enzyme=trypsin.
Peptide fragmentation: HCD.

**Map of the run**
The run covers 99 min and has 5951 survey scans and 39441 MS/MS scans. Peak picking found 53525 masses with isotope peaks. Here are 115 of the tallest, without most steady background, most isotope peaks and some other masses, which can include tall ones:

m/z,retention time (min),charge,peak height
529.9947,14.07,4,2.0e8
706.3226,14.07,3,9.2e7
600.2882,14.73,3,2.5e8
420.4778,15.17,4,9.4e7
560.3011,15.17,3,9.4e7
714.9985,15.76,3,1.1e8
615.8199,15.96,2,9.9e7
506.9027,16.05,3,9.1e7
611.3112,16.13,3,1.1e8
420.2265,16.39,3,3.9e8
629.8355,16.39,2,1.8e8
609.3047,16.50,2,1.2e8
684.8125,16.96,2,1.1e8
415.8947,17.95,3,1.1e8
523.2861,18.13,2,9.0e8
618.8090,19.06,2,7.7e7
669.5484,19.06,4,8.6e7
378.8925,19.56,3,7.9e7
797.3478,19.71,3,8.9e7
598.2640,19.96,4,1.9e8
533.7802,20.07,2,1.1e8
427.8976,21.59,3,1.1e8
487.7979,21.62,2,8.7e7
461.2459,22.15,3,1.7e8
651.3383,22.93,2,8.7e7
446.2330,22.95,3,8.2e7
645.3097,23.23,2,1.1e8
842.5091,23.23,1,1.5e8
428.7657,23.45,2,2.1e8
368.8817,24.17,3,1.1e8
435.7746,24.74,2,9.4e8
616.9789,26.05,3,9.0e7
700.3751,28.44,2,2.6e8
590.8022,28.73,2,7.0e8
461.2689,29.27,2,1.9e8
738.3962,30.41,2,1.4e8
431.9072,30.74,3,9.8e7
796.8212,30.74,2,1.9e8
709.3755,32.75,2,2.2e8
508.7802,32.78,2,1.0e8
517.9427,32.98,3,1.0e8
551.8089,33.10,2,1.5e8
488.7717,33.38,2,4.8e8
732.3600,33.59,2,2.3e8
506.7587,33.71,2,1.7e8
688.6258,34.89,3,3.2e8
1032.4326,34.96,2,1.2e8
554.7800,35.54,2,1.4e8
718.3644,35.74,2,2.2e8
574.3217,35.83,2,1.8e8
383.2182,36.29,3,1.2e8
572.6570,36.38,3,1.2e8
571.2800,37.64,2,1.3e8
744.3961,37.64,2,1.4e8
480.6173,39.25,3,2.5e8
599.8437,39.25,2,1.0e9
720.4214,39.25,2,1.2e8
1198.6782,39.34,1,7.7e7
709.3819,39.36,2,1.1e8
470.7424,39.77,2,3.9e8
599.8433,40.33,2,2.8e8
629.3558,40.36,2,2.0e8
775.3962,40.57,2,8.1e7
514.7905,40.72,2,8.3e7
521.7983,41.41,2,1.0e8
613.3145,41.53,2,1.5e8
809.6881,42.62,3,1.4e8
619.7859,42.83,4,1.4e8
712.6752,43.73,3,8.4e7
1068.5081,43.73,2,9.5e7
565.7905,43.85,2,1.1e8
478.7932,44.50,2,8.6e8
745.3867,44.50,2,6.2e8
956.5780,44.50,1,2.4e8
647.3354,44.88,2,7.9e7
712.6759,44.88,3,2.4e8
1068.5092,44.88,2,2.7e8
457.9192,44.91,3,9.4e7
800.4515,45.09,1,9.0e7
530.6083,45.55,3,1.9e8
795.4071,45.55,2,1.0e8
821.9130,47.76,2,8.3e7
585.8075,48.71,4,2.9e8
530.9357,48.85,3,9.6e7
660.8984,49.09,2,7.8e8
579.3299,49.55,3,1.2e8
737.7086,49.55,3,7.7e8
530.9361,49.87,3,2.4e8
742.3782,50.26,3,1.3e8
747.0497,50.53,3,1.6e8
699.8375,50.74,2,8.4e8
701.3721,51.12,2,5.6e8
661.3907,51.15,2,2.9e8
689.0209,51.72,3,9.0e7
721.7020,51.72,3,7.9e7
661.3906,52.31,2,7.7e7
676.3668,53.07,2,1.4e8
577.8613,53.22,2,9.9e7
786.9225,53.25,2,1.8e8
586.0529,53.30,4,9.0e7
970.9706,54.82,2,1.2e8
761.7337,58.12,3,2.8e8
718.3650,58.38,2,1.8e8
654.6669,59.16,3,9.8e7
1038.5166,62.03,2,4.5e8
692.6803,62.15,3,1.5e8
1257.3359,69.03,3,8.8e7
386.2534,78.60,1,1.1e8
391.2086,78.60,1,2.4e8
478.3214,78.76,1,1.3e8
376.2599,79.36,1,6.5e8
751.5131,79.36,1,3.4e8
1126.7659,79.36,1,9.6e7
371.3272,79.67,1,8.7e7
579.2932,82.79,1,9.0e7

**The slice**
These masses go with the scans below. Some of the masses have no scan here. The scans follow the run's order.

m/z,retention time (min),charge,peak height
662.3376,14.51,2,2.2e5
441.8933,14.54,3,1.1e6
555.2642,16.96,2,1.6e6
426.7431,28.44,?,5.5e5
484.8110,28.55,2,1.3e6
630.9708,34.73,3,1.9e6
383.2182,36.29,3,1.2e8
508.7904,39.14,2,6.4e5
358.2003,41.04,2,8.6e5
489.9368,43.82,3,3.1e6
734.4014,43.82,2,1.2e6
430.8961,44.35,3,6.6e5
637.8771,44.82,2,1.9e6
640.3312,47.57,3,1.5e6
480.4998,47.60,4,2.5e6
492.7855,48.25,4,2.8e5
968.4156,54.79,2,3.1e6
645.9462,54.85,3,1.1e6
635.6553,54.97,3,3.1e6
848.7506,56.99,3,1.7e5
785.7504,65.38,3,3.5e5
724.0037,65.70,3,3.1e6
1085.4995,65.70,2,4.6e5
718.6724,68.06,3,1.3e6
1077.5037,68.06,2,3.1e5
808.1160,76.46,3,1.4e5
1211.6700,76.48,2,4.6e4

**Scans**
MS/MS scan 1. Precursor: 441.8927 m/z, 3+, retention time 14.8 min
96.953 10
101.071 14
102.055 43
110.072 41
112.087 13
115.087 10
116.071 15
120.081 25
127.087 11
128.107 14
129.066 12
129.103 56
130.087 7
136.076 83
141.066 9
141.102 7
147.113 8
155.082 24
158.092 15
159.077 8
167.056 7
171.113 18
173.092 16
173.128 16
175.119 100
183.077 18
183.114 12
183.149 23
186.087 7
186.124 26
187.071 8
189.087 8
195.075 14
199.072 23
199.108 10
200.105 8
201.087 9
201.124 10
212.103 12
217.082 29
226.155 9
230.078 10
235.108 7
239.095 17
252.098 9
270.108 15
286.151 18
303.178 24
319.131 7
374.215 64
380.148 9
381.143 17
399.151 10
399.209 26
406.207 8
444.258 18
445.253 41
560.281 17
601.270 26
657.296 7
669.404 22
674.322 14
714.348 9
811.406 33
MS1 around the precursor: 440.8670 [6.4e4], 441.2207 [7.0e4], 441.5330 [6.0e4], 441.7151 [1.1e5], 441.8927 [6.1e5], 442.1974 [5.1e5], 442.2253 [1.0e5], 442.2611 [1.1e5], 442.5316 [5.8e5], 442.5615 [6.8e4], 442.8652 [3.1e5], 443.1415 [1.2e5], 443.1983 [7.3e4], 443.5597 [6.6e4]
Fragment assignments: {"175.119": "y1", "399.209": "y3", "601.270": "y5", "714.348": "y6", "811.406": "y7", "406.207": "y7^2", "201.124": "b2", "158.092": "y1-NH3", "183.114": "b2-H2O", "173.128": "a2", "110.072": "immonium H", "112.087": "immonium R-NH3"}
Rank 1: VTNPTPISDSHR
Confidence: 99%

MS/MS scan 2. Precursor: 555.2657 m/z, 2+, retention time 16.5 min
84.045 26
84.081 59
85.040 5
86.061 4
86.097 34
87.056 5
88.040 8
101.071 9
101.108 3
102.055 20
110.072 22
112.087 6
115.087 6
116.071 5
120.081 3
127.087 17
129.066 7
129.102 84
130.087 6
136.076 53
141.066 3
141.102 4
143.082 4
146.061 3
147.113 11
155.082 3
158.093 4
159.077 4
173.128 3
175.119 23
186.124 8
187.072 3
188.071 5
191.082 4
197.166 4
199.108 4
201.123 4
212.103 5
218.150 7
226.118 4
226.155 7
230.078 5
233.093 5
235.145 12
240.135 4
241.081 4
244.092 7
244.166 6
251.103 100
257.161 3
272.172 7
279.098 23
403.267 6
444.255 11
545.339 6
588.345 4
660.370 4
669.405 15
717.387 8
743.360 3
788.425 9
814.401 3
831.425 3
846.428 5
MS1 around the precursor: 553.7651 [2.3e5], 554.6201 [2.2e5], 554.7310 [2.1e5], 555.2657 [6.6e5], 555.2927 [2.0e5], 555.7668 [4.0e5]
Fragment assignments: no ion series assigned
Rank 1: unassigned

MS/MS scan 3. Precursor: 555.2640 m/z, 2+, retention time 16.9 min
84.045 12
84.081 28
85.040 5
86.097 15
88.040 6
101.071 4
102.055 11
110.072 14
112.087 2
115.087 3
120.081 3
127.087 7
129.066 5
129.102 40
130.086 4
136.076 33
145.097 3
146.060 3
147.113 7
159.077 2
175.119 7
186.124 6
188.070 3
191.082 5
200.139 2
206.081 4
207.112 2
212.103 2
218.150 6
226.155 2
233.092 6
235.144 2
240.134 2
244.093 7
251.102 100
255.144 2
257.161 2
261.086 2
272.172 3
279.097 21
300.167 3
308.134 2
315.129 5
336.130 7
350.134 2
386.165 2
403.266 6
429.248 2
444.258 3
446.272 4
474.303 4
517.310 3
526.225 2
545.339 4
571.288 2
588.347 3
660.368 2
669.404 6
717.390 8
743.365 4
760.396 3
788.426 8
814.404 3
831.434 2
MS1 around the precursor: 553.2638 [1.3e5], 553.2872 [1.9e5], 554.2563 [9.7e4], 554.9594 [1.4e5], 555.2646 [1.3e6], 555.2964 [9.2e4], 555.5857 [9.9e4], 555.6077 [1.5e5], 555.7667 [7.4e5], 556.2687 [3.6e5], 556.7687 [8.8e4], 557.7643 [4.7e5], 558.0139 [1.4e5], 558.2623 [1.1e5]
Fragment assignments: {"147.113": "y1", "218.150": "y2", "446.272": "y4", "517.310": "y5", "588.347": "y6", "760.396": "y8", "831.434": "y9", "279.097": "b2", "350.134": "b3", "129.102": "y1-H2O", "130.086": "y1-NH3", "200.139": "y2-H2O", "429.248": "y4-NH3", "743.365": "y8-NH3", "814.404": "y9-NH3", "261.086": "b2-H2O", "88.040": "a1", "251.102": "a2", "101.071": "int(AG-CO)", "129.066": "int(AG)", "244.093": "int(AGD)", "300.167": "int(AGK(+43.01))", "315.129": "int(AGDA)", "84.081": "immonium K-NH3", "136.076": "immonium Y"}
Rank 1: DYAGDAAGK(+43.01)AK
Confidence: 75%

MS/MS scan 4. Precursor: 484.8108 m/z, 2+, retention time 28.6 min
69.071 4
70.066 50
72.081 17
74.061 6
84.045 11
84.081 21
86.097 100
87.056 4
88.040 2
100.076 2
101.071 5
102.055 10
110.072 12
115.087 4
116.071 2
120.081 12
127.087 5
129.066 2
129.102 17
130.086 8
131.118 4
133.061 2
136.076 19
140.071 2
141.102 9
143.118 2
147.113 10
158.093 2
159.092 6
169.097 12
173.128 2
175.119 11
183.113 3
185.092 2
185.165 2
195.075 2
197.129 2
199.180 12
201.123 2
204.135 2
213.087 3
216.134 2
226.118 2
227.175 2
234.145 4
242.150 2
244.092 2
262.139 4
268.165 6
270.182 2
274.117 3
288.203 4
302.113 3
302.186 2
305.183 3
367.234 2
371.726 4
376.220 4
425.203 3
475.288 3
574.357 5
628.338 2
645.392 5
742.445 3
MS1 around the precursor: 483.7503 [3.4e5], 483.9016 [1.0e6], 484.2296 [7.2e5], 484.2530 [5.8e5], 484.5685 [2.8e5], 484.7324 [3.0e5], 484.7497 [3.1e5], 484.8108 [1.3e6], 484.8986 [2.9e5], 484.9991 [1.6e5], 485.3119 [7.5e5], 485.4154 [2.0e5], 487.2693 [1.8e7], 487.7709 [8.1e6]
Fragment assignments: {"147.113": "y1", "234.145": "y2", "305.183": "y3", "376.220": "y4", "475.288": "y5", "574.357": "y6", "645.392": "y7", "742.445": "y8", "371.726": "y8^2", "227.175": "b2", "129.102": "y1-H2O", "130.086": "y1-NH3", "216.134": "y2-H2O", "199.180": "a2", "141.102": "int(PA-CO)", "169.097": "int(PA)", "242.150": "int(VAA)", "268.165": "int(PAV)", "270.182": "int(AVV)", "367.234": "int(PAVV)", "70.066": "immonium P", "72.081": "immonium V", "84.081": "immonium K-NH3", "86.097": "immonium L/I"}
Rank 1: LLPAVVAASK
Confidence: 99%

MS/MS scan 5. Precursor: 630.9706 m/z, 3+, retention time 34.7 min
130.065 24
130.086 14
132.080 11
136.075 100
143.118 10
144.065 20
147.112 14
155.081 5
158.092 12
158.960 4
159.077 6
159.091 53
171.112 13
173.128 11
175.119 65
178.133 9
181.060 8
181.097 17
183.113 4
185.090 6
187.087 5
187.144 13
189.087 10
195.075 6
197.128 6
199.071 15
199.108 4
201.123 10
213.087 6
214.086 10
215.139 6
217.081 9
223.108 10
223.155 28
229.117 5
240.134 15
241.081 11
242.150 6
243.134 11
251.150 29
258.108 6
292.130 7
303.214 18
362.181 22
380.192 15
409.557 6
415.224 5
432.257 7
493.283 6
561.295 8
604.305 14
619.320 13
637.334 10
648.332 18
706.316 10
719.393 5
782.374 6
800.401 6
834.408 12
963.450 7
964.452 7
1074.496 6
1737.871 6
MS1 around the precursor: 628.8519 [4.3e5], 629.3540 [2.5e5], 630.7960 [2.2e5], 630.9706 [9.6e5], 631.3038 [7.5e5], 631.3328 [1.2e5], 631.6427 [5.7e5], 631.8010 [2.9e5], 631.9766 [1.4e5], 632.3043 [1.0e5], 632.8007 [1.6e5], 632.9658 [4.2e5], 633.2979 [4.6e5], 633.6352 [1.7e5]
Fragment assignments: {"175.119": "y1", "303.214": "y2", "432.257": "y3", "561.295": "y4", "648.332": "y5", "834.408": "y6", "963.450": "y7", "251.150": "b2", "380.192": "b3", "493.283": "b4", "637.334": "b6", "800.401": "b7", "158.092": "y1-NH3", "415.224": "y3-NH3", "1074.496": "y8-NH3", "362.181": "b3-H2O", "619.320": "b6-H2O", "782.374": "b7-H2O", "223.155": "a2", "143.118": "int(IG-CO)", "171.112": "int(IG)", "189.087": "int(SE-CO)", "199.071": "int(SE-H2O)", "215.139": "int(LE-CO)", "217.081": "int(SE)", "243.134": "int(LE)", "258.108": "int(QE)", "292.130": "int(YQ)", "136.075": "immonium Y", "159.091": "immonium W", "964.452": "y7 M+1"}
Rank 1: HLEIGSYQEWSEEKR
Confidence: 99%

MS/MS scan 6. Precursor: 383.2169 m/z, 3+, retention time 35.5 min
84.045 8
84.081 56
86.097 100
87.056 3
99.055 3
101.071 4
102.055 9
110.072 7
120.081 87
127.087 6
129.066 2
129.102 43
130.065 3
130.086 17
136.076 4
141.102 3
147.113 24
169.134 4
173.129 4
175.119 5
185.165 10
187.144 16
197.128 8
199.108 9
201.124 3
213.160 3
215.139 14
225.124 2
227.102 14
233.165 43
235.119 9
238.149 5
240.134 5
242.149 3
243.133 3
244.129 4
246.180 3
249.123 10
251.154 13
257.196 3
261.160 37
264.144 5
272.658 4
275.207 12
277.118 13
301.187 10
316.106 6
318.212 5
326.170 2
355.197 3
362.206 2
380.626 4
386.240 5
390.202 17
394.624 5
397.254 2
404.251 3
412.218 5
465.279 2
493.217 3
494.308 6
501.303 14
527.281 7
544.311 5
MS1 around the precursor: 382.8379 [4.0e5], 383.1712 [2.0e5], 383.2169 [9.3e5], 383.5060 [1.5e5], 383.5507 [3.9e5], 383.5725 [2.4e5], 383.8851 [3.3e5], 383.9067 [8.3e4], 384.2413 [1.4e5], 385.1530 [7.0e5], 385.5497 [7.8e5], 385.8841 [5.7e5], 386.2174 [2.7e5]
Fragment assignments: {"147.113": "y1", "318.212": "y2", "544.311": "y4", "272.658": "y4^2", "261.160": "b2", "390.202": "b3", "129.102": "y1-H2O", "130.086": "y1-NH3", "301.187": "y2-NH3", "527.281": "y4-NH3", "264.144": "y4-NH3^2", "233.165": "a2", "362.206": "a3", "187.144": "int(IT-CO)", "197.128": "int(IT-H2O)", "199.108": "int(TP)", "215.139": "int(IT)", "225.124": "int(EI-H2O)", "227.102": "int(PE)", "243.133": "int(EI)", "249.123": "int(FE-CO)", "277.118": "int(FE)", "84.045": "immonium E-H2O", "84.081": "immonium K-NH3", "86.097": "immonium L/I", "102.055": "immonium E", "120.081": "immonium F"}
Rank 1: LFEITPEK(+43.01)K
Confidence: 55%

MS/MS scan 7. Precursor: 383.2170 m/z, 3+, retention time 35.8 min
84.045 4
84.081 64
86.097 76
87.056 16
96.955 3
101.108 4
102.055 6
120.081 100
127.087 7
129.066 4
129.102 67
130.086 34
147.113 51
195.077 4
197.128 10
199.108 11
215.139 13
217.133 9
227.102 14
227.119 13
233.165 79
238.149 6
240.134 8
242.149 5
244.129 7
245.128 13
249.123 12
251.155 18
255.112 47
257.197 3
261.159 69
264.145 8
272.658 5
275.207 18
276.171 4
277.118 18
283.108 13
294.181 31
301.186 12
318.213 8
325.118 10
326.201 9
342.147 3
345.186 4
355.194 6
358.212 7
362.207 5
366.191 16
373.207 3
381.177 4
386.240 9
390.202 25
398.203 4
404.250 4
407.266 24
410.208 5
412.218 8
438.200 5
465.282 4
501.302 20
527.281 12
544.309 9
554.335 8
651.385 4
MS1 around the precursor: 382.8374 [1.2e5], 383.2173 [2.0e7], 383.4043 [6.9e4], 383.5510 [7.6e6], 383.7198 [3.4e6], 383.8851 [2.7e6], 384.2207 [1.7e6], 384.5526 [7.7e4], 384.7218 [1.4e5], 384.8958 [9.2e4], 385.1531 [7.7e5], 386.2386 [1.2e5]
Fragment assignments: {"147.113": "y1", "318.213": "y2", "544.309": "y4", "272.658": "y4^2", "261.159": "b2", "390.202": "b3", "129.102": "y1-H2O", "130.086": "y1-NH3", "301.186": "y2-NH3", "527.281": "y4-NH3", "264.145": "y4-NH3^2", "233.165": "a2", "362.207": "a3", "197.128": "int(IT-H2O)", "199.108": "int(TP)", "215.139": "int(IT)", "227.102": "int(PE)", "249.123": "int(FE-CO)", "277.118": "int(FE)", "398.203": "int(PEK(+43.01))", "84.045": "immonium E-H2O", "84.081": "immonium K-NH3", "86.097": "immonium L/I", "101.108": "immonium K", "102.055": "immonium E", "120.081": "immonium F"}
Rank 1: LFEITPEK(+43.01)K
Confidence: 45%

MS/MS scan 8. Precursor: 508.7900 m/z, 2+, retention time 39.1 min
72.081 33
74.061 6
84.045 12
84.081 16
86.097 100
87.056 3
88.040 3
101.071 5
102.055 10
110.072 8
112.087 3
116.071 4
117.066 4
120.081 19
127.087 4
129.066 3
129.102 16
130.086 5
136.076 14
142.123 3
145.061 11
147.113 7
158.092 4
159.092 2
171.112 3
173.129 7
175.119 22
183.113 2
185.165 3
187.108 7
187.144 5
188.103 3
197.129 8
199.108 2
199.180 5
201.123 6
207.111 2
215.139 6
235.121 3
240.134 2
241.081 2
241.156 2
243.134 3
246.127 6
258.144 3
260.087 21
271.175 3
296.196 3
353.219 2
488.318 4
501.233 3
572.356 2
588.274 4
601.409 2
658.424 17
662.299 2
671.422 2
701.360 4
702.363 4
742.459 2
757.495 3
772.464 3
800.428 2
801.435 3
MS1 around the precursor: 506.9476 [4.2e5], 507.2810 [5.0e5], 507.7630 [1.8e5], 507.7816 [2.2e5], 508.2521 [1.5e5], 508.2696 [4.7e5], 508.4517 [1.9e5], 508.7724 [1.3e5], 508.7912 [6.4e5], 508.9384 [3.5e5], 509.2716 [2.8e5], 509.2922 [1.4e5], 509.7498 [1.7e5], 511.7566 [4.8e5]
Fragment assignments: {"175.119": "y1", "488.318": "y4", "658.424": "y6", "757.495": "y7", "145.061": "b2", "260.087": "b3", "158.092": "y1-NH3", "271.175": "y2-NH3", "117.066": "a2", "171.112": "int(GL)", "173.129": "int(LS-CO)", "183.113": "int(LS-H2O)", "201.123": "int(LS)", "240.134": "int(GLS-H2O)", "258.144": "int(GLS)", "72.081": "immonium V", "86.097": "immonium L/I", "88.040": "immonium D", "112.087": "immonium R-NH3"}
Rank 1: SGDVGLSILR
Confidence: 99%

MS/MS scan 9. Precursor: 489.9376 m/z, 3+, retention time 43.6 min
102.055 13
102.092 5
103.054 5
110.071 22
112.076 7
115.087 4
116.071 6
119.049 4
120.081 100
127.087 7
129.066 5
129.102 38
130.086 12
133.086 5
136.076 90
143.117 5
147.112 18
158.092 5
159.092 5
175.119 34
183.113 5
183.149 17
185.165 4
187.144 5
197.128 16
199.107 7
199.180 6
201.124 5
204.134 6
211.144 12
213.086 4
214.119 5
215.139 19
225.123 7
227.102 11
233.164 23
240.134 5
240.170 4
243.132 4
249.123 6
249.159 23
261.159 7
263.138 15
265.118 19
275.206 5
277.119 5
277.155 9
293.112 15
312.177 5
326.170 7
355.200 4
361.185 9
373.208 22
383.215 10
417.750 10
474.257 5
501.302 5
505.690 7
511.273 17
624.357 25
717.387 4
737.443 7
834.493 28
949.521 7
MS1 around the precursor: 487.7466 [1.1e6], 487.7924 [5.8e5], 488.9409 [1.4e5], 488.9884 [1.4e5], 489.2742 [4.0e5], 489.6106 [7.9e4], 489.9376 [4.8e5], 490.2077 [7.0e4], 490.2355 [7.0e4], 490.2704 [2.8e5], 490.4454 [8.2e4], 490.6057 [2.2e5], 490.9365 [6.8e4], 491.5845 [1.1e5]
Fragment assignments: {"175.119": "y1", "312.177": "y2", "383.215": "y3", "511.273": "y4", "624.357": "y5", "737.443": "y6", "834.493": "y7", "417.750": "y7^2", "949.521": "y8", "277.155": "b2", "158.092": "y1-NH3", "249.159": "a2", "326.170": "int(IDP)", "102.055": "immonium E", "110.071": "immonium H", "136.076": "immonium Y"}
Rank 1: IYEIDPLLQAHR
Confidence: 99%

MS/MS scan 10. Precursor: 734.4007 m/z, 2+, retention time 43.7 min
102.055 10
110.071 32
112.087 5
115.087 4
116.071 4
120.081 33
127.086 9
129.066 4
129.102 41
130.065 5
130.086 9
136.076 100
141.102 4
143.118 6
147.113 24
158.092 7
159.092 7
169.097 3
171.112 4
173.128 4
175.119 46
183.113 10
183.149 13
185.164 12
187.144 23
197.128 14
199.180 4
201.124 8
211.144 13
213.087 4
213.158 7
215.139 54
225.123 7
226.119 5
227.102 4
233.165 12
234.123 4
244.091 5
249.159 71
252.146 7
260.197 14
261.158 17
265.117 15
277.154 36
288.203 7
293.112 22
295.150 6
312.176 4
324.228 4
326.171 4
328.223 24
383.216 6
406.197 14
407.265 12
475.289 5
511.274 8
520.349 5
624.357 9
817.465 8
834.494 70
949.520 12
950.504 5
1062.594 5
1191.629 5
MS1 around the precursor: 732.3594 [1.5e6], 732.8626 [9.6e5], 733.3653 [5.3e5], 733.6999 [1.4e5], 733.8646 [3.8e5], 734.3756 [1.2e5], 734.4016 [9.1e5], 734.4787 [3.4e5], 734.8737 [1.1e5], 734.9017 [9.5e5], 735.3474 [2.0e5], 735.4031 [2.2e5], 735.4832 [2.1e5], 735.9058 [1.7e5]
Same neutral mass as scan 9, in a different charge state and at about the same time. Shared peaks include that scan's b2, y1, y2, y3, y4, y5, y7 and y8.
Fragment assignments: {"175.119": "y1", "312.176": "y2", "383.216": "y3", "511.274": "y4", "624.357": "y5", "834.494": "y7", "949.520": "y8", "1062.594": "y9", "277.154": "b2", "406.197": "b3", "158.092": "y1-NH3", "295.150": "y2-NH3", "817.465": "y7-NH3", "249.159": "a2", "183.149": "int(PL-CO)", "211.144": "int(PL)", "213.087": "int(DP)", "265.117": "int(YE-CO)", "293.112": "int(YE)", "324.228": "int(PLL)", "326.171": "int(IDP)", "102.055": "immonium E", "110.071": "immonium H", "112.087": "immonium R-NH3", "136.076": "immonium Y"}
Rank 1: IYEIDPLLQAHR
Confidence: 99%

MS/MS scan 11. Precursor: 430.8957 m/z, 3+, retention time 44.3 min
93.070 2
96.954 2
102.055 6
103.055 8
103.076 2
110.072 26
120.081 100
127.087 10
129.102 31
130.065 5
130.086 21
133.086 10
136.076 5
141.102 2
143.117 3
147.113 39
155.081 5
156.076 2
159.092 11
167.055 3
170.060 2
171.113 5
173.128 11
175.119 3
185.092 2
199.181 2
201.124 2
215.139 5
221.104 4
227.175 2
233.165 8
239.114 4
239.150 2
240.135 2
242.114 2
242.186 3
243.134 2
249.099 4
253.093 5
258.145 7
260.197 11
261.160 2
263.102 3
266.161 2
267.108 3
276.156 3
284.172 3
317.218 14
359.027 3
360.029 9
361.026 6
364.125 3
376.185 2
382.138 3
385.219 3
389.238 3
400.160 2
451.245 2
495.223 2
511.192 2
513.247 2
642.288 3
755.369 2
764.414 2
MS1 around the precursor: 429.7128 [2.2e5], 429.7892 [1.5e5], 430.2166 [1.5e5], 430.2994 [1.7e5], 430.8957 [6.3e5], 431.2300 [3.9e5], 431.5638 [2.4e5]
Fragment assignments: {"147.113": "y1", "276.156": "y2", "389.238": "y3", "764.414": "y6", "451.245": "y7^2", "261.160": "b2", "642.288": "b5", "129.102": "y1-H2O", "130.086": "y1-NH3", "258.145": "y2-H2O", "233.165": "a2", "199.181": "int(LL-CO)", "215.139": "int(LE-CO)", "227.175": "int(LL)", "239.114": "int(EH-CO)", "243.134": "int(LE)", "249.099": "int(EH-H2O)", "253.093": "int(HD)", "263.102": "int(DF)", "267.108": "int(EH)", "364.125": "int(EHD-H2O)", "376.185": "int(DFL)", "382.138": "int(EHD)", "400.160": "int(HDF)", "495.223": "int(LEHD)", "513.247": "int(HDFL)", "102.055": "immonium E", "110.072": "immonium H", "120.081": "immonium F"}
Rank 1: FLEHDFLLEK
Confidence: 99%

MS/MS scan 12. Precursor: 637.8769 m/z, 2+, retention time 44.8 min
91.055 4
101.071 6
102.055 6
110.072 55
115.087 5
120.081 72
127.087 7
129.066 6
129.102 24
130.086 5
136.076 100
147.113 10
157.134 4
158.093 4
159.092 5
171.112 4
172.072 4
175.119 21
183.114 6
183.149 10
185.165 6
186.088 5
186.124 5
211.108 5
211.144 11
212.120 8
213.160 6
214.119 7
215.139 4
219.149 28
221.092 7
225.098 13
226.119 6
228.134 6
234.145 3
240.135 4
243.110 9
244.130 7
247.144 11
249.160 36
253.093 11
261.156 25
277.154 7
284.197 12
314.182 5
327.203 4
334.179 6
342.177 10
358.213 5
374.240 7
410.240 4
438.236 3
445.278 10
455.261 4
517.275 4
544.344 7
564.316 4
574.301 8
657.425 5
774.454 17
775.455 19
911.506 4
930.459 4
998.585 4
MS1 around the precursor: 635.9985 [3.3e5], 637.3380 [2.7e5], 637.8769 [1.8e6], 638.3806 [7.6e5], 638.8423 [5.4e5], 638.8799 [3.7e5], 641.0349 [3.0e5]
Fragment assignments: {"147.113": "y1", "261.156": "y2", "374.240": "y3", "445.278": "y4", "544.344": "y5", "657.425": "y6", "277.154": "b2", "334.179": "b3", "129.102": "y1-H2O", "130.086": "y1-NH3", "244.130": "y2-NH3", "249.160": "a2", "243.110": "int(GAN)", "284.197": "int(IVA)", "327.203": "int(NVI)", "342.177": "int(GANV)", "136.076": "immonium Y"}
Rank 1: LYGANVIVAINK
Confidence: 99%

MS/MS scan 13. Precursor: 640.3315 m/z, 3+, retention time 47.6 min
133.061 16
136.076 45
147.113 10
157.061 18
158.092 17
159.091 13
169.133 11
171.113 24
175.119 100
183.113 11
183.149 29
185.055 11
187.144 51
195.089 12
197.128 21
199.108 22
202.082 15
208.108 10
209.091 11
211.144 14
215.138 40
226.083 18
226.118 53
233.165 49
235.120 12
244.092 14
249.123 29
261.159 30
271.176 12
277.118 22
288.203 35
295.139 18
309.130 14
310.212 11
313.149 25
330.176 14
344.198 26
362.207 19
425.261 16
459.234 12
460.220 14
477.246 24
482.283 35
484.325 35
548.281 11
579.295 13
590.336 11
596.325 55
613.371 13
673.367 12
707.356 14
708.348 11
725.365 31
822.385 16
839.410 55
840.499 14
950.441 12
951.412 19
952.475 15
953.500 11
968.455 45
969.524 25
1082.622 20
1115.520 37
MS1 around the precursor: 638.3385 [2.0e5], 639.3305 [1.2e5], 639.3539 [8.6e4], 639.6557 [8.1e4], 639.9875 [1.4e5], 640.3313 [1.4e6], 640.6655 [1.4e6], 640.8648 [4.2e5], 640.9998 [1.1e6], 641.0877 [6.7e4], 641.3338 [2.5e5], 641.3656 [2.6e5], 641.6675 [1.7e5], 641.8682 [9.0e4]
Fragment assignments: {"175.119": "y1", "288.203": "y2", "425.261": "y3", "482.283": "y4", "596.325": "y5", "725.365": "y6", "839.410": "y7", "968.455": "y8", "1115.520": "y9", "202.082": "b2", "330.176": "b3", "477.246": "b4", "158.092": "y1-NH3", "271.176": "y2-NH3", "579.295": "y5-NH3", "707.356": "y6-H2O", "708.348": "y6-NH3", "822.385": "y7-NH3", "950.441": "y8-H2O", "185.055": "b2-NH3", "313.149": "b3-NH3", "459.234": "b4-H2O", "460.220": "b4-NH3", "673.367": "b6-H2O", "187.144": "int(LT-CO)", "195.089": "int(GH)", "197.128": "int(LT-H2O)", "215.138": "int(LT)", "226.083": "int(EN-H2O)", "233.165": "int(FL-CO)", "244.092": "int(EN)", "249.123": "int(FE-CO)", "261.159": "int(FL)", "277.118": "int(FE)", "309.130": "int(NGH)", "344.198": "int(FLT-H2O)", "362.207": "int(FLT)"}
Rank 1: SNKFLTLFENENGHIR
Confidence: 99%

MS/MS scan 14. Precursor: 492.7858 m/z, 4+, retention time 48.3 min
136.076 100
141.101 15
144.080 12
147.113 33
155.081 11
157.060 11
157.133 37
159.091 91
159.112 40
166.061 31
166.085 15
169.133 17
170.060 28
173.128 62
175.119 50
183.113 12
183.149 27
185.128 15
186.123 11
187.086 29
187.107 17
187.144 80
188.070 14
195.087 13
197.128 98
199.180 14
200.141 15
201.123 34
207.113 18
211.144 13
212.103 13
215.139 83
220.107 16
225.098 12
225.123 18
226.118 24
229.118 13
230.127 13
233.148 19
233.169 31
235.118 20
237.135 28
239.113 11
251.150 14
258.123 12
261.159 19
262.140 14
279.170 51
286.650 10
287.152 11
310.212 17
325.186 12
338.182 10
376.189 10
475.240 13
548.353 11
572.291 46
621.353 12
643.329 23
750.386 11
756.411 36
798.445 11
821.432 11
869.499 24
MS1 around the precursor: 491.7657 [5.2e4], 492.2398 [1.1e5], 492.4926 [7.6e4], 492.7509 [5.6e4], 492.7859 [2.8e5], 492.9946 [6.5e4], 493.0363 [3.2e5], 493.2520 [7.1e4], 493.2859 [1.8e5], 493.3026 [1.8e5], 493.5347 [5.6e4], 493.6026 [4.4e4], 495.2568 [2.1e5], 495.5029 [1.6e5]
Fragment assignments: {"175.119": "y1", "338.182": "y2", "475.240": "y3", "572.291": "y4", "286.650": "y4^2", "643.329": "y5", "756.411": "y6", "869.499": "y7", "225.123": "b2", "207.113": "b2-H2O", "197.128": "a2", "325.186": "int(PIN)", "136.076": "immonium Y"}
Rank 1: (-17.03)-QLSVVHPINKLLAPHYR
Confidence: 99%

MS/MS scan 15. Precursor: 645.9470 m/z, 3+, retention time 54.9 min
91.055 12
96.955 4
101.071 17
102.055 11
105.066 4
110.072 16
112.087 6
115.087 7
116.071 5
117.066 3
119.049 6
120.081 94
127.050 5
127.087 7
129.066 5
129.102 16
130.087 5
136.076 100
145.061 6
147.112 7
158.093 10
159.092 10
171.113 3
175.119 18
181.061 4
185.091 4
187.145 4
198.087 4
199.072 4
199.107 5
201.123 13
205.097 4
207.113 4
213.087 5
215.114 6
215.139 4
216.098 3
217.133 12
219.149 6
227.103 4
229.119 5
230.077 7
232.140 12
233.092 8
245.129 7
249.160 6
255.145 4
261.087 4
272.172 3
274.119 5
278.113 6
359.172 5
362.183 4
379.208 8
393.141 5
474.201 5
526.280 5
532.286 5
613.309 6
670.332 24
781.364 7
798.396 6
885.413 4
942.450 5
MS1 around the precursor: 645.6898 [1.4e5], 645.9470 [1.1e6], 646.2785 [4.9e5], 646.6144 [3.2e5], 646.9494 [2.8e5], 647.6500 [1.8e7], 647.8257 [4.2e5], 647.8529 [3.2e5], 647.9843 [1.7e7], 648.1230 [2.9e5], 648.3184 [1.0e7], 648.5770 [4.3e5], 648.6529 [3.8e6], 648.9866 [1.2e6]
Fragment assignments: {"175.119": "y1", "232.140": "y2", "379.208": "y3", "526.280": "y4", "613.309": "y5", "670.332": "y6", "798.396": "y7", "885.413": "y8", "942.450": "y9", "278.113": "b2", "393.141": "b3", "158.093": "y1-NH3", "215.114": "y2-NH3", "362.183": "y3-NH3", "781.364": "y7-NH3", "261.087": "b2-NH3", "117.066": "int(GS-CO)", "127.050": "int(GS-H2O)", "129.066": "int(GA)", "145.061": "int(GS)", "185.091": "int(DP-CO)", "198.087": "int(SQ-H2O)", "205.097": "int(FG)", "213.087": "int(DP)", "216.098": "int(SQ)", "217.133": "int(PF-CO)", "230.077": "int(ND)", "245.129": "int(PF)", "359.172": "int(PFN)", "474.201": "int(NDPF)", "101.071": "immonium Q", "112.087": "immonium R-NH3", "120.081": "immonium F", "136.076": "immonium Y"}
Rank 1: YNDPFNDGAGSQGSFFGR
Confidence: 99%

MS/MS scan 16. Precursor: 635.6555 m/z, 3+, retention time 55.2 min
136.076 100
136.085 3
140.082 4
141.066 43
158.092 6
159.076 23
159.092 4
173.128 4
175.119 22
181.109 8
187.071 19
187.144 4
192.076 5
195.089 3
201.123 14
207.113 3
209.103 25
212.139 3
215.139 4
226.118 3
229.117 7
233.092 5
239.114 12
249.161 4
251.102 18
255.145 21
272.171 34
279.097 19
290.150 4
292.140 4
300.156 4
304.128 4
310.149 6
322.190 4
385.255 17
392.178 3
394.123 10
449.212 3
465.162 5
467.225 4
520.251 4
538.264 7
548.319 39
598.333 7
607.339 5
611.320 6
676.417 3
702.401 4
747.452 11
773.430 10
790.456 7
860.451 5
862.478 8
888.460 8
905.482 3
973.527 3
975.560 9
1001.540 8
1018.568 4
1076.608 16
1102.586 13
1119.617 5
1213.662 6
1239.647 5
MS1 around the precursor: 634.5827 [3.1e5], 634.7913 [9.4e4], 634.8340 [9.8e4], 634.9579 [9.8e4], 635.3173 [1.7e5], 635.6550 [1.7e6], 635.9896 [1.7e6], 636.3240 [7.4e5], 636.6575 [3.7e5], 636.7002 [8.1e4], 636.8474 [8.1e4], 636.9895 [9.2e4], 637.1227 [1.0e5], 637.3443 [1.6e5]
Fragment assignments: no ion series assigned
Rank 1: no confident match

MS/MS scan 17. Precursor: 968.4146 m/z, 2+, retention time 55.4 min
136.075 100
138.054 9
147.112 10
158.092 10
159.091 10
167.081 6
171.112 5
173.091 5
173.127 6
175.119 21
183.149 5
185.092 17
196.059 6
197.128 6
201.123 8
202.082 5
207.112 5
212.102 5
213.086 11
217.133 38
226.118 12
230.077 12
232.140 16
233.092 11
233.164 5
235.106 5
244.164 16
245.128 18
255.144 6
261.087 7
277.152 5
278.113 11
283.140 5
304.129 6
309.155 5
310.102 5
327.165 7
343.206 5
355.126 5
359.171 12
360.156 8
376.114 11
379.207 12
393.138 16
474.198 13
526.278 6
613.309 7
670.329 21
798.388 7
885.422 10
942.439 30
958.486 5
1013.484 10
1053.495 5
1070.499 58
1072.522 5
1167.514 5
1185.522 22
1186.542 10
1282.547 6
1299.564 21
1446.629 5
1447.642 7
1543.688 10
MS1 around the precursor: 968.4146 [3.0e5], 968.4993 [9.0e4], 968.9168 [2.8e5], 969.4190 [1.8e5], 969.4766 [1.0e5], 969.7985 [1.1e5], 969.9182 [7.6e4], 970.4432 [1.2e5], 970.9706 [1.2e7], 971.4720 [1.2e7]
Same neutral mass as scan 15, at another charge. The peaks in common include that scan's y2, y3, y4, y5, y6, y7, y8 and y9.
Fragment assignments: {"175.119": "y1", "232.140": "y2", "379.207": "y3", "526.278": "y4", "613.309": "y5", "670.329": "y6", "798.388": "y7", "885.422": "y8", "942.439": "y9", "1013.484": "y10", "1070.499": "y11", "1185.522": "y12", "1299.564": "y13", "1446.629": "y14", "1543.688": "y15", "278.113": "b2", "393.138": "b3", "158.092": "y1-NH3", "1167.514": "y12-H2O", "1282.547": "y13-NH3", "261.087": "b2-NH3", "376.114": "b3-NH3", "185.092": "int(DP-CO)", "202.082": "int(ND-CO)", "207.112": "int(SF-CO)", "213.086": "int(DP)", "217.133": "int(PF-CO)", "230.077": "int(ND)", "235.106": "int(SF)", "245.128": "int(PF)", "359.171": "int(PFN)", "360.156": "int(DPF)", "474.198": "int(NDPF)", "136.075": "immonium Y", "1447.642": "y14 M+1"}
Rank 1: YNDPFNDGAGSQGSFFGR
Confidence: 99%

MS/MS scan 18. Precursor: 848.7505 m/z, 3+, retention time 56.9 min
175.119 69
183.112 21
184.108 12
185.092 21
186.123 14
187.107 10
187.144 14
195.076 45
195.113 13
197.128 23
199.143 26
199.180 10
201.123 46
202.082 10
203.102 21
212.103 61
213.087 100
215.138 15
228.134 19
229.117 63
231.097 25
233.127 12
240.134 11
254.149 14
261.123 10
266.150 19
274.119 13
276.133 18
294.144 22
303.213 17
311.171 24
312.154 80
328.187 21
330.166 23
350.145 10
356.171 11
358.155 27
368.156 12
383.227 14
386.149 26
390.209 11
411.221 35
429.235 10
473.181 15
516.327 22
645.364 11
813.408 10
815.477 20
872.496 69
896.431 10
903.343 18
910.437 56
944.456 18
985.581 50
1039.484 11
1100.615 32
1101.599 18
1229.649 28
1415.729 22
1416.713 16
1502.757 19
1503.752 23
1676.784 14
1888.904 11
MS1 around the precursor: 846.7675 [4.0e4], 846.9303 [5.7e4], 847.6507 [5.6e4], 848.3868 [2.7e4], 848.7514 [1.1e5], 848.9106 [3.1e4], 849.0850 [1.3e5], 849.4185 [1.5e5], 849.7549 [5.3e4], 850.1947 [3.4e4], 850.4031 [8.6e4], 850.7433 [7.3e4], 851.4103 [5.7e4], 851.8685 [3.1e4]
Fragment assignments: {"175.119": "y1", "303.213": "y2", "516.327": "y4", "645.364": "y5", "815.477": "y7", "872.496": "y8", "985.581": "y9", "1100.615": "y10", "1229.649": "y11", "1415.729": "y12", "1502.757": "y13", "1676.784": "y14", "944.456": "y16^2", "231.097": "b2", "330.166": "b3", "429.235": "b4", "213.087": "b2-H2O", "312.154": "b3-H2O", "411.221": "b4-H2O", "203.102": "a2", "183.112": "int(TV-H2O)", "184.108": "int(PN-CO)", "197.128": "int(VP)", "199.143": "int(VV)", "201.123": "int(TV)", "212.103": "int(PN)", "228.134": "int(IGG)", "229.117": "int(VE)", "274.119": "int(SW)", "311.171": "int(VPN)", "328.187": "int(VVE)", "386.149": "int(PNC(+71.04))", "473.181": "int(PNC(+71.04)S)", "1503.752": "y13 M+1"}
Rank 1: ETVVEVPNC(+71.04)SWEDIGGLENVKR
Confidence: 85%

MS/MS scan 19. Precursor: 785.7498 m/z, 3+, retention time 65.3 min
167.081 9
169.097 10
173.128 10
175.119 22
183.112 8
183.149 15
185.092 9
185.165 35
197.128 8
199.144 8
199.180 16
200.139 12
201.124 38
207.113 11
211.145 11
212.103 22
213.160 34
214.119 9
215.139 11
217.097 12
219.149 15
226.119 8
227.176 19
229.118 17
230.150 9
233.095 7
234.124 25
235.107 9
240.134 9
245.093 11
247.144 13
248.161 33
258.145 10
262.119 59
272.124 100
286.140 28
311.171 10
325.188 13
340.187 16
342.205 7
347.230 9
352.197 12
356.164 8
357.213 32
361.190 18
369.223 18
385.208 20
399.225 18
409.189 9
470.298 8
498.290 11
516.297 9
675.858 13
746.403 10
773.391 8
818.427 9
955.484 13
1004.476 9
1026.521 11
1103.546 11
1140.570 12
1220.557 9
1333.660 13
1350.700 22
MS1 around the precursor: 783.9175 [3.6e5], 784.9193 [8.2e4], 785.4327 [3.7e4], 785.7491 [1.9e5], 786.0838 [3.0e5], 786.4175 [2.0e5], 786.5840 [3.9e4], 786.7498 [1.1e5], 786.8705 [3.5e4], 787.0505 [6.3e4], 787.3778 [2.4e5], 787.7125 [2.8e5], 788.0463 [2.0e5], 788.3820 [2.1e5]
Fragment assignments: {"248.161": "y2", "347.230": "y3", "818.427": "y7", "955.484": "y8", "1026.521": "y9", "1140.570": "y10", "1350.700": "y12", "675.858": "y12^2", "272.124": "b3", "385.208": "b4", "498.290": "b5", "230.150": "y2-H2O", "357.213": "a4", "470.298": "a5", "286.140": "int(GDI)", "325.188": "int(PLN)", "342.205": "int(DIL)", "361.190": "int(VFN)", "399.225": "int(GDIL)", "409.189": "int(FNF)"}
Rank 1: VGDILVFNFPLNAHNVEEVTK
Confidence: 99%

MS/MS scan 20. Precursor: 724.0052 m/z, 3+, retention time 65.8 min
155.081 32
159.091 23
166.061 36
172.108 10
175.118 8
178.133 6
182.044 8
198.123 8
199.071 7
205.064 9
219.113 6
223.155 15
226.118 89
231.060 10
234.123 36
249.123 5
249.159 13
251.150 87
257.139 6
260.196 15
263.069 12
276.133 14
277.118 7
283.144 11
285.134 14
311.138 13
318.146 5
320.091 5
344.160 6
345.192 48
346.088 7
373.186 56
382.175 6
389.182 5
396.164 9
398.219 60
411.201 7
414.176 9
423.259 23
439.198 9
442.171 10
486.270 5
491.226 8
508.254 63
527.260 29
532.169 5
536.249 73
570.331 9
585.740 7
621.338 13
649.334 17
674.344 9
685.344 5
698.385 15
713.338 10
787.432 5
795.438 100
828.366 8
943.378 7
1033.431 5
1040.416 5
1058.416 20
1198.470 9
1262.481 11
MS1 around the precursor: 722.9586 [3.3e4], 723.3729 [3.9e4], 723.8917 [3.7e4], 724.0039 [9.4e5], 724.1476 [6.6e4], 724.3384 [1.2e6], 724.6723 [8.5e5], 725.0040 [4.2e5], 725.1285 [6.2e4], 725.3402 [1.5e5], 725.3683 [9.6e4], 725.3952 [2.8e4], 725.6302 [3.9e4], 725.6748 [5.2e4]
Fragment assignments: {"260.196": "y2", "423.259": "y3", "570.331": "y4", "698.385": "y6", "795.438": "y7", "251.150": "b2", "398.219": "b3", "527.260": "b4", "713.338": "b5", "828.366": "b6", "1058.416": "b8", "1262.481": "b10", "1040.416": "b8-H2O", "1198.470": "b10-CH4SO", "223.155": "a2", "685.344": "a5", "226.118": "int(PGA)", "276.133": "int(GAF)", "318.146": "int(M(+15.99)GI)", "320.091": "int(DM(+15.99)G)", "346.088": "int(DDD)", "373.186": "int(PGAF)", "382.175": "int(AFY)", "396.164": "int(HFE-H2O)", "414.176": "int(HFE)", "439.198": "int(GAFY)", "532.169": "int(WDDD)", "536.249": "int(PGAFY)", "649.334": "int(PGAFYI)", "159.091": "immonium W"}
Rank 1: IHFEWDDDM(+15.99)GIPGAFYIK
Confidence: 99%

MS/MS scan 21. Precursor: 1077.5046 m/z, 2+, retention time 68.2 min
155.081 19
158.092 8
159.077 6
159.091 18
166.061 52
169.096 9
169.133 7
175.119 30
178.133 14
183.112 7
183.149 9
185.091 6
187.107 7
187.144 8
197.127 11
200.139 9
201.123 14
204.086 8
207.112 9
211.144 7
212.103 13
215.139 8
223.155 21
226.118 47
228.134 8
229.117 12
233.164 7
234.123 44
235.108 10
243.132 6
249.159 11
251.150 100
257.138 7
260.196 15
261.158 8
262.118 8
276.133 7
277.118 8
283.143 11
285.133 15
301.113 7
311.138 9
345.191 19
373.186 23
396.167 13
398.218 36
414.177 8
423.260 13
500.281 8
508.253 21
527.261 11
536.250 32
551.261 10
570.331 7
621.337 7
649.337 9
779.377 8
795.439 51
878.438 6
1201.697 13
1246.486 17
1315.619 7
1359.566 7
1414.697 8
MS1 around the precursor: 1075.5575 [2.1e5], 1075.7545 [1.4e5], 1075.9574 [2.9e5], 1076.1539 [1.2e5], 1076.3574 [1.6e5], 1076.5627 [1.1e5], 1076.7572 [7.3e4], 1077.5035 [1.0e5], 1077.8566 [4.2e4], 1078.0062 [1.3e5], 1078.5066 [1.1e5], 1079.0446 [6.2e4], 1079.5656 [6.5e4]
Compared with scan 20, this peptide measures about 16.00 Da lighter. Shared peaks include that scan's b2, b3, b4, y2, y3, y4 and y7. Shifted by that mass: scan 20's b10 to 1246.486.
Fragment assignments: {"260.196": "y2", "423.260": "y3", "570.331": "y4", "795.439": "y7", "251.150": "b2", "398.218": "b3", "527.261": "b4", "1246.486": "b10", "1359.566": "b11", "223.155": "a2", "226.118": "int(PGA)", "276.133": "int(GAF)", "373.186": "int(PGAF)", "396.167": "int(HFE-H2O)", "414.177": "int(HFE)", "536.250": "int(PGAFY)", "649.337": "int(PGAFYI)", "159.091": "immonium W"}
Rank 1: IHFEWDDDMGIPGAFYIK
Confidence: 90%

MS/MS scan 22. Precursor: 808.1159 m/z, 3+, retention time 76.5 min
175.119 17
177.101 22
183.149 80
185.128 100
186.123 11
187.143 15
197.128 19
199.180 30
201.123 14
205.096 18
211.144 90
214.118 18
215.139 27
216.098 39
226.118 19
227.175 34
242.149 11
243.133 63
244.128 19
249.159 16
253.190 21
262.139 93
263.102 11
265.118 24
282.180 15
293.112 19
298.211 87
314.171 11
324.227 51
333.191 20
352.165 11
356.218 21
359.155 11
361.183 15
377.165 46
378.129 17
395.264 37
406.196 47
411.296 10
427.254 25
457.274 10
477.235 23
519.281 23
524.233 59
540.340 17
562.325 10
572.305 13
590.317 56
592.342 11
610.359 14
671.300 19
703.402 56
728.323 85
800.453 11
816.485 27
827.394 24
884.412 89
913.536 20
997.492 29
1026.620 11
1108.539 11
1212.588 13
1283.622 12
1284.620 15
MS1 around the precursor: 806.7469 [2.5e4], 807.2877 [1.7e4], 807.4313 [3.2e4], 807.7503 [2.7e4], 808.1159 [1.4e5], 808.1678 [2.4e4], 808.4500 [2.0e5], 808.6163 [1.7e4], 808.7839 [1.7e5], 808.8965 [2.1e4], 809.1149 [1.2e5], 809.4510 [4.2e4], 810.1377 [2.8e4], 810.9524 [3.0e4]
Fragment assignments: {"262.139": "y2", "377.165": "y3", "524.233": "y4", "671.300": "y5", "728.323": "y6", "827.394": "y7", "884.412": "y8", "997.492": "y9", "1212.588": "y11", "1283.622": "y12", "185.128": "b2", "298.211": "b3", "411.296": "b4", "540.340": "b5", "703.402": "b6", "816.485": "b7", "913.536": "b8", "1026.620": "b9", "244.128": "y2-H2O", "359.155": "y3-H2O", "177.101": "int(GF-CO)", "183.149": "int(IP-CO)", "199.180": "int(II-CO)", "205.096": "int(GF)", "211.144": "int(IP)", "214.118": "int(GVG)", "215.139": "int(IE-CO)", "216.098": "int(SQ)", "227.175": "int(II)", "242.149": "int(QL)", "243.133": "int(IE)", "263.102": "int(FD)", "265.118": "int(EY-CO)", "293.112": "int(EY)", "324.227": "int(IPL)", "352.165": "int(GFF)", "356.218": "int(IIE)", "361.183": "int(GVGF)", "378.129": "int(FDD)", "395.264": "int(PLLA)", "406.196": "int(IEY)", "427.254": "int(AIIE)", "519.281": "int(IIEY)", "1284.620": "y12 M+1"}
Rank 1: LAIIEYIPLLASQLGVGFFDDK
Confidence: 99%

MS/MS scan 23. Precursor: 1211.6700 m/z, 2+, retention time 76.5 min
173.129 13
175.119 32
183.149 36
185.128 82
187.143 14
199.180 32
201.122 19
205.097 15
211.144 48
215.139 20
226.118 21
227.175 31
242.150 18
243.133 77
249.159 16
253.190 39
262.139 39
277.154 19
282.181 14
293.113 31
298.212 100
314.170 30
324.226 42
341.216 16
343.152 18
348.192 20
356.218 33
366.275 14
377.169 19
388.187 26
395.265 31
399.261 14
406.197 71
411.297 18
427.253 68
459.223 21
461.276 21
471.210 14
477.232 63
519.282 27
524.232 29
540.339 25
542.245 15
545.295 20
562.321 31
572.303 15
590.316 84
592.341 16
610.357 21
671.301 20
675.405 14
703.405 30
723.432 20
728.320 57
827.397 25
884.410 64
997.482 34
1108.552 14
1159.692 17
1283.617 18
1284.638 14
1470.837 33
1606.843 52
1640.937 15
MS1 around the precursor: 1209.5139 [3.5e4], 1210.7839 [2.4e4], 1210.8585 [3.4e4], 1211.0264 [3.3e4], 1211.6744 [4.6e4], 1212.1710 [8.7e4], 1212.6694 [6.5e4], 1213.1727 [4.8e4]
The same neutral mass as scan 22, in a different charge state and at about the same time. Shared peaks include that scan's y3, y4, y5, y6, y7, y8, y9 and y12.
Fragment assignments: {"262.139": "y2", "377.169": "y3", "524.232": "y4", "671.301": "y5", "728.320": "y6", "827.397": "y7", "884.410": "y8", "997.482": "y9", "1283.617": "y12", "1606.843": "y15", "185.128": "b2", "298.212": "b3", "411.297": "b4", "540.339": "b5", "703.405": "b6", "675.405": "a6", "324.226": "int(IPL)", "356.218": "int(IIE)", "388.187": "int(IEY-H2O)", "395.265": "int(PLLA)", "406.197": "int(IEY)", "427.253": "int(AIIE)", "519.282": "int(IIEY)", "610.357": "int(PLLASQ)"}
Rank 1: LAIIEYIPLLASQLGVGFFDDK
Confidence: 99%

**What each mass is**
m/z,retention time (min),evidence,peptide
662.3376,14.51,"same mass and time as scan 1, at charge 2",VTNPTPISDSHR
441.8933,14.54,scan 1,VTNPTPISDSHR
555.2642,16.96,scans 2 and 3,DYAGDAAGK(+43.01)AK (uncertain)
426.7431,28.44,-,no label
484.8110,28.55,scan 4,LLPAVVAASK
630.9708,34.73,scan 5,HLEIGSYQEWSEEKR
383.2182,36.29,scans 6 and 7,LFEITPEK(+43.01)K (uncertain)
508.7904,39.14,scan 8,SGDVGLSILR
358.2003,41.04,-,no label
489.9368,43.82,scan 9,IYEIDPLLQAHR
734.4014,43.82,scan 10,IYEIDPLLQAHR
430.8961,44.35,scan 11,FLEHDFLLEK
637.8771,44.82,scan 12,LYGANVIVAINK
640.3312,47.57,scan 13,SNKFLTLFENENGHIR
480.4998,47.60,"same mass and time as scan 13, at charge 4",SNKFLTLFENENGHIR
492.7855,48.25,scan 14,(-17.03)-QLSVVHPINKLLAPHYR
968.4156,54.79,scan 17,YNDPFNDGAGSQGSFFGR
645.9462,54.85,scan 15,YNDPFNDGAGSQGSFFGR
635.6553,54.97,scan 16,no label
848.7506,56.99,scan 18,ETVVEVPNC(+71.04)SWEDIGGLENVKR
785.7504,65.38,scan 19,VGDILVFNFPLNAHNVEEVTK
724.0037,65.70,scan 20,IHFEWDDDM(+15.99)GIPGAFYIK
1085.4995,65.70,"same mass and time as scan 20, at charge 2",IHFEWDDDM(+15.99)GIPGAFYIK
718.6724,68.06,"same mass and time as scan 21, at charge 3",IHFEWDDDMGIPGAFYIK
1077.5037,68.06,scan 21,IHFEWDDDMGIPGAFYIK
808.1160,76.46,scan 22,LAIIEYIPLLASQLGVGFFDDK
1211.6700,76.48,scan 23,LAIIEYIPLLASQLGVGFFDDK